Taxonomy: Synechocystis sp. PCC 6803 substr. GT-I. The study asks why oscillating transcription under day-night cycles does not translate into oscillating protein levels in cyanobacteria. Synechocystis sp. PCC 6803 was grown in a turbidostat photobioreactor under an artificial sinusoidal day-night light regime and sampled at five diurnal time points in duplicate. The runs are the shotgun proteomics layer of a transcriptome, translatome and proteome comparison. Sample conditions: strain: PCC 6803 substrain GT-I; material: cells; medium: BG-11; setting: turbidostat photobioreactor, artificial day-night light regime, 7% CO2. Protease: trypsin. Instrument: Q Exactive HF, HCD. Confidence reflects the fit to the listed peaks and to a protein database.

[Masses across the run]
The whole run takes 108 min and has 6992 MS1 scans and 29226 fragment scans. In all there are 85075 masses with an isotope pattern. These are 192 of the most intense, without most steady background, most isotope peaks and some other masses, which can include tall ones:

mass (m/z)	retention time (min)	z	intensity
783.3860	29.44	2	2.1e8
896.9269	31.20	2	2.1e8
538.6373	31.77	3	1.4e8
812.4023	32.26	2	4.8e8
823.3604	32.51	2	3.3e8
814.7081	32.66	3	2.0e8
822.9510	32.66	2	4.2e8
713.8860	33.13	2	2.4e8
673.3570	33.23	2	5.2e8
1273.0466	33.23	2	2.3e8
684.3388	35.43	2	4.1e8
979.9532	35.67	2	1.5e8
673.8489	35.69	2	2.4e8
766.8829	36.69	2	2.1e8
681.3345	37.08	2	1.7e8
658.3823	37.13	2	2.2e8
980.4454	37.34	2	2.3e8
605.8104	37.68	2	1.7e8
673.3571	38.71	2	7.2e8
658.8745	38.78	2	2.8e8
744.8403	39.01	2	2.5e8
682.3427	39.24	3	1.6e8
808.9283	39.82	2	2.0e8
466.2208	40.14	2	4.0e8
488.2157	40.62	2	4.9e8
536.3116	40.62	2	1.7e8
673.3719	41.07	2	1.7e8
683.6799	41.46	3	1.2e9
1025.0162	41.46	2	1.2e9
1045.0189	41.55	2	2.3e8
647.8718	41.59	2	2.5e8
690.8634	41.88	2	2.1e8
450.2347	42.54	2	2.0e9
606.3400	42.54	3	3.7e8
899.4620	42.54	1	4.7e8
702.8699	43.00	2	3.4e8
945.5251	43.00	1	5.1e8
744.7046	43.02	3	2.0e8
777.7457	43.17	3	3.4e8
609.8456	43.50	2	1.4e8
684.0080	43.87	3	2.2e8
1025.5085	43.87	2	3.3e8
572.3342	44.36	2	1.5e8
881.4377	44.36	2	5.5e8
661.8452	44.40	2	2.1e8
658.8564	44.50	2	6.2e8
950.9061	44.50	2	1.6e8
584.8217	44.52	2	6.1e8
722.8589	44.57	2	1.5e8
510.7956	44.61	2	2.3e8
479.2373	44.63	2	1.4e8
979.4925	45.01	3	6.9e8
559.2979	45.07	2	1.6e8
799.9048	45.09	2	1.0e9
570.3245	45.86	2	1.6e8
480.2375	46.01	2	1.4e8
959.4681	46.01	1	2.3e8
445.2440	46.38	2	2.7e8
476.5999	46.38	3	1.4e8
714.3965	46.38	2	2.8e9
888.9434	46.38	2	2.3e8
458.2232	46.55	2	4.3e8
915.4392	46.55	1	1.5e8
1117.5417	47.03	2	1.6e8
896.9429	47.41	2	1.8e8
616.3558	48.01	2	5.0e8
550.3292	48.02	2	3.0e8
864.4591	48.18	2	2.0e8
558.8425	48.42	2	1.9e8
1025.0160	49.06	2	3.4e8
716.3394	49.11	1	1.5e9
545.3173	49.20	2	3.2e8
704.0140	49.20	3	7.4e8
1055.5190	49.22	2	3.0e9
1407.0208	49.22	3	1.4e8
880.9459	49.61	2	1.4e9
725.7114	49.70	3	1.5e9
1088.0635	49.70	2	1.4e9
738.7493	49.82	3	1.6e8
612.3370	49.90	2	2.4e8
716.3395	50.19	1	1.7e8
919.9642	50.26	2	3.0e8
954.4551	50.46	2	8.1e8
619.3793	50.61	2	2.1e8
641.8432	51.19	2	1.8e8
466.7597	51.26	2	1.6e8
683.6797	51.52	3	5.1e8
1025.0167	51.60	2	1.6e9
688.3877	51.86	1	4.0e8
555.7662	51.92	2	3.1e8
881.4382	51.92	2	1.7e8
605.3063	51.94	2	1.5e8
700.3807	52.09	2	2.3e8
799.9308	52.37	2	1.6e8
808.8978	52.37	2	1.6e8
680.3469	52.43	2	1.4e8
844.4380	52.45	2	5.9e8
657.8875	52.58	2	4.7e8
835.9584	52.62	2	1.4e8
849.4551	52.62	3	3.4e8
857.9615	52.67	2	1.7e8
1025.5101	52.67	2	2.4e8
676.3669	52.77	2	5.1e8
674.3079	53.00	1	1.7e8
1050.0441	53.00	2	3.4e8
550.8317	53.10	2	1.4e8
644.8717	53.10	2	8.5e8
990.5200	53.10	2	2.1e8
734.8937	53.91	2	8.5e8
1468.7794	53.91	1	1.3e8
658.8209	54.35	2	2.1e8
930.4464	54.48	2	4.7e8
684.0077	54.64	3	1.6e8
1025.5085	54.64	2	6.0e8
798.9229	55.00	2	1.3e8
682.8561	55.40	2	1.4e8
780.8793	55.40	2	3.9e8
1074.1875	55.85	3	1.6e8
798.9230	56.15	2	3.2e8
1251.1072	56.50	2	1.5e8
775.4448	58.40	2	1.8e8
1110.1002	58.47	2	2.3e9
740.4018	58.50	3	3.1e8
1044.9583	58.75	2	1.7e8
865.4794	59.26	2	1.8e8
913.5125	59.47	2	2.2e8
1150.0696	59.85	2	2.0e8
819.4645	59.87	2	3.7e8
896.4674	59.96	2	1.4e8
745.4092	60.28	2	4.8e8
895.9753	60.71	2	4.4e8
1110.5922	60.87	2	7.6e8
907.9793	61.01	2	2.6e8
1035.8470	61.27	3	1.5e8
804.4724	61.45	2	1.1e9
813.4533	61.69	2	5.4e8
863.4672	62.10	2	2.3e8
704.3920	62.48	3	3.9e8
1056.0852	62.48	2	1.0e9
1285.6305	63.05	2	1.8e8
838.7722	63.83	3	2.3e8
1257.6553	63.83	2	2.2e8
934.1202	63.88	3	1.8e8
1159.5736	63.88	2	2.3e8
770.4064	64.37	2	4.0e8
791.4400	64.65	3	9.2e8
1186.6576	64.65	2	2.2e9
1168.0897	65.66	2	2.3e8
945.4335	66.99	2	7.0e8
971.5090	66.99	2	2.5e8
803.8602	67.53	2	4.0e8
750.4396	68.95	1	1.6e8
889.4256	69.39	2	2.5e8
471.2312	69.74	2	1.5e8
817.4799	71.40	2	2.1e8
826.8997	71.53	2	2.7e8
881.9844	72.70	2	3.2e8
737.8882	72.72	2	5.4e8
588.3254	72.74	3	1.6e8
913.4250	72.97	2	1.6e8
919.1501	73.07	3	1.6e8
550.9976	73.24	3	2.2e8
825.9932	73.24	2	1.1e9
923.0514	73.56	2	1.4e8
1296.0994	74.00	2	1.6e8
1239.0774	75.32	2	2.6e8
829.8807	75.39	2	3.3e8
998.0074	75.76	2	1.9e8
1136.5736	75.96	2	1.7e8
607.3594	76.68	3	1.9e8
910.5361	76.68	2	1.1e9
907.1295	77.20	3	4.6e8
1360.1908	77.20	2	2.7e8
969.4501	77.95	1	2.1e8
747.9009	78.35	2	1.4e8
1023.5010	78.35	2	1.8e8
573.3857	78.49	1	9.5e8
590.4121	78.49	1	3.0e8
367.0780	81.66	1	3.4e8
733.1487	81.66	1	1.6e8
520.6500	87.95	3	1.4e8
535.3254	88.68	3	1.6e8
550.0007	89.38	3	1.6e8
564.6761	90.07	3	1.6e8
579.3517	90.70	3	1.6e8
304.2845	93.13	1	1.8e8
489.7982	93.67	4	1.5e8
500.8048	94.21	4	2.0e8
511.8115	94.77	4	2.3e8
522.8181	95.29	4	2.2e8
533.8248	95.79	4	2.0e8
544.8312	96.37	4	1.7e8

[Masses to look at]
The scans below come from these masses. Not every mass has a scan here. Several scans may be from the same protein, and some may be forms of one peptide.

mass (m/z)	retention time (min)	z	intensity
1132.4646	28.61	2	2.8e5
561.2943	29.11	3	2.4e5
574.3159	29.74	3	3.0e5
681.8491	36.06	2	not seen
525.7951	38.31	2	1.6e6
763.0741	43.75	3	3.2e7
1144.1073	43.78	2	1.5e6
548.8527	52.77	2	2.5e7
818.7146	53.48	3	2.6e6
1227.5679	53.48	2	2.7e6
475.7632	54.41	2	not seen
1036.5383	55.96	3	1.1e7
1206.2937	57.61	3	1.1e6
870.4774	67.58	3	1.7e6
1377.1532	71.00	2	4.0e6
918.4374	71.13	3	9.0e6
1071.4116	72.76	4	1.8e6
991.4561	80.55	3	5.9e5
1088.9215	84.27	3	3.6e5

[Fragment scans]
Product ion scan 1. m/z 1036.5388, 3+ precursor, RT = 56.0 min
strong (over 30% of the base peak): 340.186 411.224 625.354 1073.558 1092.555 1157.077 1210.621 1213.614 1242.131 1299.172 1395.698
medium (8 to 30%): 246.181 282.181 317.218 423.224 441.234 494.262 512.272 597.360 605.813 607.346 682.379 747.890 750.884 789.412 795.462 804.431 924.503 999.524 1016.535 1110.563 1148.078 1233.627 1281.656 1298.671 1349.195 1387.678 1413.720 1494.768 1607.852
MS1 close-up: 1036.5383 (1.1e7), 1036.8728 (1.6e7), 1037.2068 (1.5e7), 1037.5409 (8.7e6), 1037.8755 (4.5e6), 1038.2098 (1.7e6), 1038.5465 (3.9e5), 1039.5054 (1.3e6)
Leading candidate: APLETLGLEGEYNILVNAHGGGLTGQADAVK
Probability correct: 0.95
Other contenders: PALETLGLEGEYNILVNAHGGGLTGQADAVK (confidence 0.05)
Ions assigned (top candidate): 246.181 y2, 282.181 b3, 317.218 y3, 340.186 int PLE, 411.224 b4, 441.234 int PLET, 494.262 b5-H2O, 512.272 b5, 597.360 a6, 605.813 y13++, 607.346 b6-H2O, 625.354 b6, 682.379 b7, 747.890 y16++, 789.412 y8, 795.462 b8, 804.431 y17++, 924.503 b9, 999.524 y20++, 1016.535 y11, 1073.558 y12, 1092.555 y22++, 1110.563 b11, 1148.078 y23-H2O++, 1157.077 y23++, 1210.621 y13, 1213.614 y24++, 1233.627 y25-NH3++, 1242.131 y25++, 1281.656 y14, 1298.671 y26++, 1299.172 y26++ iso1, 1349.195 y27++, 1387.678 b13, 1395.698 y15, 1413.720 y28++, 1494.768 y16, 1607.852 y17

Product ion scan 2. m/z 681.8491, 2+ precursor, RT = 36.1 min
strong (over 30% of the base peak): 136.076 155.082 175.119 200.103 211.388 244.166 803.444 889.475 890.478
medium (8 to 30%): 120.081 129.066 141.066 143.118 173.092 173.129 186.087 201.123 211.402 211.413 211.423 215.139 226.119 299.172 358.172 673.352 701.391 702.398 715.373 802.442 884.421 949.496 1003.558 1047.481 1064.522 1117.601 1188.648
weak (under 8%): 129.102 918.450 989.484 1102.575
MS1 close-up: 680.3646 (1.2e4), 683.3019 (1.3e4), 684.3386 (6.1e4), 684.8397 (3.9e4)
Leading candidate: GAAVDYLAQ[Deamidated]TQPK
Probability correct: 0.55
Other contenders: GAAVDYLAQTQ[Deamidated]PK (confidence 0.40)
Ions assigned (top candidate): 129.066 b2, 129.102 y1-H2O, 136.076 Imm-Y, 200.103 b3, 244.166 y2, 299.172 b4, 673.352 y6, 949.496 y8, 1064.522 y9

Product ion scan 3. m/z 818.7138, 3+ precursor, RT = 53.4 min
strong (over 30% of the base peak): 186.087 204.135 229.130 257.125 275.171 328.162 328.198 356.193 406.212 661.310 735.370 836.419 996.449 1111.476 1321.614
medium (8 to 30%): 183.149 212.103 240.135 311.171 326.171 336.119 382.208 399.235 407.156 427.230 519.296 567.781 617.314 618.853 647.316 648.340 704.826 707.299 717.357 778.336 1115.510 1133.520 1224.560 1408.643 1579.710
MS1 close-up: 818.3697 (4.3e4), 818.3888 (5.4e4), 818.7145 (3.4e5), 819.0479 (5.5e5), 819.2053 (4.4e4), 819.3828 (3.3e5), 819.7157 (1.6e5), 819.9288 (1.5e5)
Leading candidate: GGAAVAGYDLGNSPLDC[Carbamidomethyl]TSELMAGK
Probability correct: 0.99
Other contenders: none
Ions assigned: 186.087 b3, 204.135 y2, 229.130 a4, 257.125 b4, 275.171 y3, 326.171 int PLD, 328.198 a5, 336.119 int GYD, 356.193 b5, 399.235 a6, 406.212 y4, 407.156 int AGYD, 427.230 b6, 519.296 y5, 647.316 b8, 648.340 y6, 661.310 y12++, 704.826 y13++, 717.357 y7-H2O, 735.370 y7, 836.419 y8, 996.449 y9, 1111.476 y10, 1115.510 b13-H2O, 1133.520 b13, 1224.560 y11, 1321.614 y12, 1408.643 y13, 1579.710 y15

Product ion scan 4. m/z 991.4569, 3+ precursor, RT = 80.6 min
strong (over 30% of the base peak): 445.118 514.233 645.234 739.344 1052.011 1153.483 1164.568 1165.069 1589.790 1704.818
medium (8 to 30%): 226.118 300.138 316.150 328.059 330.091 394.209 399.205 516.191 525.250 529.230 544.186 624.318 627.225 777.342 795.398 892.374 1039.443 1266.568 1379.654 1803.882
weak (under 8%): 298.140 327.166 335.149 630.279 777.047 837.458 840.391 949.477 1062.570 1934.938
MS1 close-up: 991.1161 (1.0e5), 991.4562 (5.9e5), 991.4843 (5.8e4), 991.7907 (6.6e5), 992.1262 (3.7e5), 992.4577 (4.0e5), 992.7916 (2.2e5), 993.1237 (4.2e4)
Leading candidate: C[Pyro-carbamidomethyl]WDVTPGAPAMVDPLLLNFDFTGHC[Carbamidomethyl]R
Probability correct: 0.75
Other contenders: none
Ions assigned: 226.118 int PGA, 298.140 int DVT-H2O, 300.138 int PAM, 316.150 int DVT, 327.166 int TPGA, 330.091 b2, 335.149 y2, 394.209 int PGAPA, 399.205 int PAMV, 445.118 b3, 514.233 int PAMVD, 516.191 a4, 525.250 int PGAPAM, 529.230 y4, 544.186 b4, 627.225 b5-H2O, 630.279 y5, 645.234 b5, 777.342 y6, 795.398 y13++, 892.374 y7, 1039.443 y8, 1052.011 y18++, 1153.483 y9, 1164.568 y21++, 1165.069 y21++ iso1, 1266.568 y10, 1379.654 y11, 1589.790 y13, 1704.818 y14, 1803.882 y15, 1934.938 y16

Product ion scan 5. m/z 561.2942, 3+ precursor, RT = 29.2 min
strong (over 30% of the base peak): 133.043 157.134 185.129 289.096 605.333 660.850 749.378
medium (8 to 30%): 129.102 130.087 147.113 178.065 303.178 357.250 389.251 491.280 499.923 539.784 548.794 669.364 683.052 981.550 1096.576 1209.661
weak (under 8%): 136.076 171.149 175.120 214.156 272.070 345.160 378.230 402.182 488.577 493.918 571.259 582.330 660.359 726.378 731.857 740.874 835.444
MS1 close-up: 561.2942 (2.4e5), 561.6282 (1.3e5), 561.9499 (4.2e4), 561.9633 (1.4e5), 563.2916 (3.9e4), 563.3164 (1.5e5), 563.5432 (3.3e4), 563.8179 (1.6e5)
Leading candidate: ALC[Carbamidomethyl]QLS[Formyl]PENRQPLK
Probability correct: 0.90
Other contenders: none
Ions assigned: 129.102 y1-H2O, 130.087 y1-NH3, 133.043 Imm-C(cam), 147.113 y1, 157.134 a2, 185.129 b2, 289.096 int C[Carbamidomethyl]Q, 345.160 b3, 357.250 y3, 378.230 y6++, 402.182 int LC[Carbamidomethyl]Q, 491.280 y8++, 499.923 y12+++, 539.784 y9-H2O++, 548.794 y9++, 605.333 y10++, 660.359 y11-H2O++, 660.850 y11-NH3++, 669.364 y11++, 749.378 y12++, 981.550 y8, 1096.576 y9, 1209.661 y10

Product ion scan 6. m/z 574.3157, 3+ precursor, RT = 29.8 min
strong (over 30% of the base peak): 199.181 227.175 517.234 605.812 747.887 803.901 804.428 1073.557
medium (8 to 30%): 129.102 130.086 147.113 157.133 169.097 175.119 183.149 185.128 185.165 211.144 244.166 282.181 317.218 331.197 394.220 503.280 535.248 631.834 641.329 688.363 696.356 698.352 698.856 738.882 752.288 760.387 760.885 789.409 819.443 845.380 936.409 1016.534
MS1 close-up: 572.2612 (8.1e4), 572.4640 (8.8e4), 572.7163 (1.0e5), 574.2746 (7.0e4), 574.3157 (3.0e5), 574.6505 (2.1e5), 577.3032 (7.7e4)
Compared with scan 1, this peptide measures about 1386.67 Da lighter. Recurring here: scan 1's y3, y8, y11, y12, y13++, y16++ and y17++.
Leading candidate: ILVNAHGGGLTGQADAVK
Probability correct: 0.99
Other contenders: none
Ions assigned: 129.102 y1-H2O, 130.086 y1-NH3, 147.113 y1, 199.181 a2, 227.175 b2, 317.218 y3, 503.280 y5, 605.812 y13++, 641.329 y14++, 688.363 y7, 698.352 y15++, 698.856 y15++ iso1, 738.882 y16-H2O++, 747.887 y16++, 789.409 y8, 804.428 y17++, 819.443 b9, 1016.534 y11, 1073.557 y12

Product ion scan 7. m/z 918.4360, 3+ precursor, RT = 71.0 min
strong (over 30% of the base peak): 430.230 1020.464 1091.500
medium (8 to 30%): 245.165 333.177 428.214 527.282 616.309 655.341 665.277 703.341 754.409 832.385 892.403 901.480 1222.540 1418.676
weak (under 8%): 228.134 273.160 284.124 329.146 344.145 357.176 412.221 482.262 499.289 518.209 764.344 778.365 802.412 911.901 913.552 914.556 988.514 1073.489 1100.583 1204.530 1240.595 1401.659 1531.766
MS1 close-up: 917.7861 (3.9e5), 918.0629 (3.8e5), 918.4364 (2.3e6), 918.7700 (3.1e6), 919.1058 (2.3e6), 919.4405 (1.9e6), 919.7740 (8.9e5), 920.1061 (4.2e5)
Leading candidate: VGAEAVQVFSSLDDLMATSESWPGEK
Probability correct: 0.99
Other contenders: none
Ions assigned: 228.134 b3, 284.124 int PGE, 329.146 int GAEA, 333.177 y3, 344.145 int LDD, 357.176 b4, 412.221 y4-H2O, 428.214 b5, 430.230 y4, 499.289 a6, 527.282 b6, 616.309 y5, 655.341 b7, 703.341 y6, 754.409 b8, 832.385 y7, 901.480 b9, 988.514 b10, 1020.464 y9, 1073.489 y10-H2O, 1091.500 y10, 1204.530 y11-H2O, 1222.540 y11, 1401.659 b14-NH3, 1418.676 b14, 1531.766 b15

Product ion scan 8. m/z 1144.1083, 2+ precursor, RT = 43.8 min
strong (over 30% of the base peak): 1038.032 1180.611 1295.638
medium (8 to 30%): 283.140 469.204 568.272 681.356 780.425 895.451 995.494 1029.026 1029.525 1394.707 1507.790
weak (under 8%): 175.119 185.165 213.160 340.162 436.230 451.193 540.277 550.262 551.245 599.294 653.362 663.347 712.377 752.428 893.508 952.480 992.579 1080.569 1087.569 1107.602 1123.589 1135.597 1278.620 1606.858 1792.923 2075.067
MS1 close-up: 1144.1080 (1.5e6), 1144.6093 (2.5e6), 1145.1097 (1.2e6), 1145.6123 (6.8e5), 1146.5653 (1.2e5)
Leading candidate: LVPGQGEVIVN[Deamidated]GKPGEIYFNR
Probability correct: 0.99
Other contenders: none
Ions assigned: 175.119 y1, 185.165 a2, 213.160 b2, 283.140 int PGQ, 340.162 int PGQG, 436.230 y3, 469.204 int PGQGE, 568.272 int PGQGEV, 599.294 y4, 653.362 a7, 663.347 b7-H2O, 681.356 b7, 712.377 y5, 752.428 a8, 780.425 b8, 893.508 b9, 952.480 y17-NH3++, 992.579 b10, 995.494 y8, 1029.026 y19-H2O++, 1029.525 y19-NH3++, 1038.032 y19++, 1087.569 y20++, 1107.602 b11, 1123.589 y9, 1135.597 precursor-NH3++, 1180.611 y10, 1278.620 y11-NH3, 1295.638 y11, 1394.707 y12, 1507.790 y13, 1606.858 y14, 1792.923 y16, 2075.067 y19

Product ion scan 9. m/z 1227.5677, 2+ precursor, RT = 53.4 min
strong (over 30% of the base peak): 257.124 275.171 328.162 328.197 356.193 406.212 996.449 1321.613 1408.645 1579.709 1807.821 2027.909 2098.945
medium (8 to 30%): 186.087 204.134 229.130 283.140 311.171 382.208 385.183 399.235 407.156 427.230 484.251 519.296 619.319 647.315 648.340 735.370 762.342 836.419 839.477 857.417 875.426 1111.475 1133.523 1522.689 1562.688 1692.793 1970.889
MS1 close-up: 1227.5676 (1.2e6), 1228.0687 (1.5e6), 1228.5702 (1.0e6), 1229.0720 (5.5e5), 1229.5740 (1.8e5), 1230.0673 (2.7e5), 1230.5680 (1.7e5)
The same neutral mass as scan 3, in a different charge state and at about the same time. The peaks in common include scan 3's y6, y7, y8, y9, y10, y12, y13 and y15.
Leading candidate: GGAAVAGYDLGNSPLDC[Carbamidomethyl]TSELMAGK
Probability correct: 0.99
Other contenders: none
Ions assigned: 186.087 b3, 204.134 y2, 229.130 a4, 257.124 b4, 275.171 y3, 328.197 a5, 356.193 b5, 399.235 a6, 406.212 y4, 407.156 int AGYD, 427.230 b6, 484.251 b7, 519.296 y5, 619.319 a8, 647.315 b8, 648.340 y6, 735.370 y7, 762.342 b9, 836.419 y8, 857.417 b10-H2O, 875.426 b10, 996.449 y9, 1111.475 y10, 1133.523 b13, 1321.613 y12, 1408.645 y13, 1522.689 y14, 1562.688 y15-NH3, 1579.709 y15, 1692.793 y16, 1807.821 y17, 1970.889 y18, 2027.909 y19, 2098.945 y20

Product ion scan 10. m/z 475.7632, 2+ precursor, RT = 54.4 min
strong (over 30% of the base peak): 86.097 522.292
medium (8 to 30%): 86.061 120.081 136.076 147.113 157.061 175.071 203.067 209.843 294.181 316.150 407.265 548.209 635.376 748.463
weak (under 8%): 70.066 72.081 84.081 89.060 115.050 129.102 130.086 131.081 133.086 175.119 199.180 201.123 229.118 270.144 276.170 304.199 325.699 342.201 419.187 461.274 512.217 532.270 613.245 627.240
Leading candidate: SDLLN[Deamidated]LFK
Probability correct: 0.99
Other contenders: none
Ions assigned: 84.081 Imm-K-NH3, 86.097 Imm-L/I, 120.081 Imm-F, 129.102 y1-H2O, 130.086 y1-NH3, 147.113 y1, 175.071 a2, 201.123 int DL-CO, 203.067 b2, 229.118 int DL, 276.170 y2-H2O, 294.181 y2, 316.150 b3, 342.201 int DLL, 407.265 y3, 522.292 y4, 635.376 y5, 748.463 y6

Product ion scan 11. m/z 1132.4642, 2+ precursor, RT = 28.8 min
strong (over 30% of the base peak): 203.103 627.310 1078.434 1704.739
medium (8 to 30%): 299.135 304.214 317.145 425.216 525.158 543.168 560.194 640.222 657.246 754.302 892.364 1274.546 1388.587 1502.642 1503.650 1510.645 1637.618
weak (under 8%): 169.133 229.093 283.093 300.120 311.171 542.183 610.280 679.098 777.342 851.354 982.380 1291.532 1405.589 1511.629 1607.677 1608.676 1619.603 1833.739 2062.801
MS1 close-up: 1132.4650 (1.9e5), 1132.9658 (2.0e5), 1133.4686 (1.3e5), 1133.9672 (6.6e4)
Leading candidate: unknown

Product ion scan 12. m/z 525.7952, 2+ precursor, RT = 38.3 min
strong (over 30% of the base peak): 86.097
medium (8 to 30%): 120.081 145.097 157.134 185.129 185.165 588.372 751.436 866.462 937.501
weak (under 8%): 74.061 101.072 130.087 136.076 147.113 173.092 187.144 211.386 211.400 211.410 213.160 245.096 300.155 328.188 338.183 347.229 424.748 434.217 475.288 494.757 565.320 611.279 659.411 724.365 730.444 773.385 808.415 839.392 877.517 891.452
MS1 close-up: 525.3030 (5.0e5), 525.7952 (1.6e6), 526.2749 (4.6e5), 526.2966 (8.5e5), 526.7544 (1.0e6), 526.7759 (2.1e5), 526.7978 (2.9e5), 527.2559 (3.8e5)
Leading candidate: IAN[Deamidated]YIQSLK
Probability correct: 0.99
Other contenders: none
Ions assigned: 86.097 Imm-L/I, 101.072 Imm-Q, 130.087 y1-NH3, 136.076 Imm-Y, 147.113 y1, 157.134 a2, 185.129 b2, 300.155 b3, 347.229 y3, 475.288 y4, 588.372 y5, 751.436 y6, 773.385 b7-H2O, 866.462 y7, 937.501 y8

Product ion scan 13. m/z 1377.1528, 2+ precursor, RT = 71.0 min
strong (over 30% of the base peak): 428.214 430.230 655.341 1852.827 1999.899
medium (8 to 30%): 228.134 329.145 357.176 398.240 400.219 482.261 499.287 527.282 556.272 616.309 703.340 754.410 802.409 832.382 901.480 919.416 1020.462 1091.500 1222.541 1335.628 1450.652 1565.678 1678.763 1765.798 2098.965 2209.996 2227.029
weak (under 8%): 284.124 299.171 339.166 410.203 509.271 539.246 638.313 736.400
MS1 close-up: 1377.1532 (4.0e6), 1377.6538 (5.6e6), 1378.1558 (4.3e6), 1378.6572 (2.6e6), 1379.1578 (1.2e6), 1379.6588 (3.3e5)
Same neutral mass as scan 7, at another charge and at about the same time. Shared peaks include scan 7's b9, y4, y5, y6, y7, y9, y10 and y11.
Leading candidate: VGAEAVQVFSSLDDLMATSESWPGEK
Probability correct: 0.99
Other contenders: none
Ions assigned: 228.134 b3, 284.124 int PGE, 299.171 int AVQ, 329.145 int GAEA, 339.166 b4-H2O, 357.176 b4, 398.240 int AVQV, 400.219 a5, 410.203 b5-H2O, 428.214 b5, 430.230 y4, 499.287 a6, 509.271 b6-H2O, 527.282 b6, 616.309 y5, 638.313 b7-NH3, 655.341 b7, 703.340 y6, 736.400 b8-H2O, 754.410 b8, 832.382 y7, 901.480 b9, 919.416 y8, 1020.462 y9, 1091.500 y10, 1222.541 y11, 1335.628 y12, 1450.652 y13, 1565.678 y14, 1678.763 y15, 1765.798 y16, 1852.827 y17, 1999.899 y18, 2098.965 y19, 2209.996 y20-NH3, 2227.029 y20

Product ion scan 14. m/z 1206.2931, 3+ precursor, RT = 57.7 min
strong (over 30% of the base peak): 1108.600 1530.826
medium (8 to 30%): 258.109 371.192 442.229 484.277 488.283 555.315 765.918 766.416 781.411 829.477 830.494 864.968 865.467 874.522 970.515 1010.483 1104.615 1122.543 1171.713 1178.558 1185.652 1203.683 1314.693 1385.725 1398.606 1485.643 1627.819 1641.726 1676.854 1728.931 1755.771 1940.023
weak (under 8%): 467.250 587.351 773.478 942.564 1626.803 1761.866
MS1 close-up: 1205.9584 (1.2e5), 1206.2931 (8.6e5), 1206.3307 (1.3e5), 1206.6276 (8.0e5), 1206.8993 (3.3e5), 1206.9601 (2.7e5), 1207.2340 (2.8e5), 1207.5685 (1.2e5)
Leading candidate: QELIAPEPVQTLENNPNPTPTEVTETGTEIIIK as its M+1 isotope
Probability correct: 0.90
Other contenders: none
Ions assigned: 258.109 b2, 371.192 b3, 467.250 b4-NH3, 484.277 b4, 555.315 b5, 765.918 y14++, 766.416 y14++ iso1, 773.478 y7, 781.411 b7, 864.968 y16++, 865.467 y16++ iso1, 874.522 y8, 970.515 y18++, 1104.615 y10, 1203.683 y11, 1530.826 y14, 1676.854 b15, 1728.931 y16, 1940.023 y18

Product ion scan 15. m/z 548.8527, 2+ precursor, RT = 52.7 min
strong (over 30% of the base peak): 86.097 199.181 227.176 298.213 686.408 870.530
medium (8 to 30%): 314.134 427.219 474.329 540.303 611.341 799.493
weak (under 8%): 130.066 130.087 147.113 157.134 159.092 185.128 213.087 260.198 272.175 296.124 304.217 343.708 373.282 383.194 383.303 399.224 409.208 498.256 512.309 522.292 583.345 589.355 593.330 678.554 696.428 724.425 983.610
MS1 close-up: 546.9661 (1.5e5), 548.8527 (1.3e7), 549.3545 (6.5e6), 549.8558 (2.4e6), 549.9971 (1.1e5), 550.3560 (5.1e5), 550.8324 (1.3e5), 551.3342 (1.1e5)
Leading candidate: LIALPDTLIK
Probability correct: 0.99
Other contenders: none
Ions assigned: 86.097 Imm-L/I, 130.087 y1-NH3, 147.113 y1, 157.134 int IA-CO, 185.128 int IA, 199.181 a2, 213.087 int PD, 227.176 b2, 260.198 y2, 296.124 int PDT-H2O, 298.213 b3, 314.134 int PDT, 343.708 y6++, 373.282 y3, 427.219 int LPDT, 474.329 y4, 540.303 int PDTLI, 589.355 y5, 686.408 y6, 696.428 a7, 724.425 b7, 799.493 y7, 870.530 y8, 983.610 y9

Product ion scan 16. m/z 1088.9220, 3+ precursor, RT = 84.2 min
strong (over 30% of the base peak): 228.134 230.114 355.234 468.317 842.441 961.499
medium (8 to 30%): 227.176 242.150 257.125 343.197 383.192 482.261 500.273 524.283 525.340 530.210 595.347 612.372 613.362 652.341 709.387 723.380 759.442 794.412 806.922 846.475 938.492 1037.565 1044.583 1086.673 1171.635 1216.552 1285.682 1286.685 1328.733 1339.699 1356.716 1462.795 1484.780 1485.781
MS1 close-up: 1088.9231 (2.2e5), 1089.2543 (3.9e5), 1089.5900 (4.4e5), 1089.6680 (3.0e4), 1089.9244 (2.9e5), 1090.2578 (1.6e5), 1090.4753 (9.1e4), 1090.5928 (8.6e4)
Leading candidate: LLQIGSFSDPLNAQQAALSLQNLGLETVINP
Probability correct: 0.90
Other contenders: none
Ions assigned: 227.176 b2, 228.134 int LN, 230.114 y2, 242.150 int LQ, 257.125 int QQ, 343.197 y3, 355.234 b3, 468.317 b4, 524.283 int PLNAQ, 525.340 b5, 595.347 b6-NH3, 612.372 b6, 652.341 int PLNAQQ, 759.442 b7, 846.475 b8, 961.499 b9, 1171.635 b11, 1285.682 b12, 1286.685 b12 iso1, 1339.699 b13-NH3, 1356.716 b13, 1484.780 b14, 1485.781 b14 iso1

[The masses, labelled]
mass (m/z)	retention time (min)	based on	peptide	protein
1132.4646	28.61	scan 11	unassigned	-
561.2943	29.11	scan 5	ALC[Carbamidomethyl]QLS[Formyl]PENRQPLK	rpsI
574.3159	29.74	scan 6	ILVNAHGGGLTGQADAVK	rpsI
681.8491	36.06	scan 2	GAAVDYLAQ[Deamidated]TQPK (site uncertain)	comB
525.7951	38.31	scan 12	IAN[Deamidated]YIQSLK	rpsI
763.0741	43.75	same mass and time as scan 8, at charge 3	LVPGQGEVIVN[Deamidated]GKPGEIYFNR	rpsI
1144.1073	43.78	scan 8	LVPGQGEVIVN[Deamidated]GKPGEIYFNR	rpsI
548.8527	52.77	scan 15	LIALPDTLIK	Slr0147 protein (P74446)
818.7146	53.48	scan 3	GGAAVAGYDLGNSPLDC[Carbamidomethyl]TSELMAGK	comB
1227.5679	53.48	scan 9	GGAAVAGYDLGNSPLDC[Carbamidomethyl]TSELMAGK	comB
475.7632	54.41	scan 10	SDLLN[Deamidated]LFK	comB
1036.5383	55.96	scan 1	APLETLGLEGEYNILVNAHGGGLTGQADAVK	rpsI
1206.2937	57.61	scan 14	QELIAPEPVQTLENNPNPTPTEVTETGTEIIIK as its M+1 isotope	Sll0319 protein (P74789)
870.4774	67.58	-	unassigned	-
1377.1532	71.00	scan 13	VGAEAVQVFSSLDDLMATSESWPGEK	comB
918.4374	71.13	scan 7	VGAEAVQVFSSLDDLMATSESWPGEK	comB
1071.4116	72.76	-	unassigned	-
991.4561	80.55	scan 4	C[Pyro-carbamidomethyl]WDVTPGAPAMVDPLLLNFDFTGHC[Carbamidomethyl]R (uncertain)	Sll0319 protein (P74789), if the peptide is right
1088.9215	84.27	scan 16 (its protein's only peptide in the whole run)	LLQIGSFSDPLNAQQAALSLQNLGLETVINP	Sll0702 protein (P72679) (rests on one peptide)

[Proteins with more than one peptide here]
- Scans 1, 5, 6, 8 and 12: 5 peptides of Small ribosomal subunit protein uS9 (rpsI, P73293). These scans cover residues 27-87 and 93-106 of its 137 residues.
- Scans 2, 3, 7, 9, 10 and 13: 4 peptides of Probable 2-phosphosulfolactate phosphatase (comB, P73849). These scans cover residues 39-64, 72-96, 127-139 and 193-200 of its 241 residues.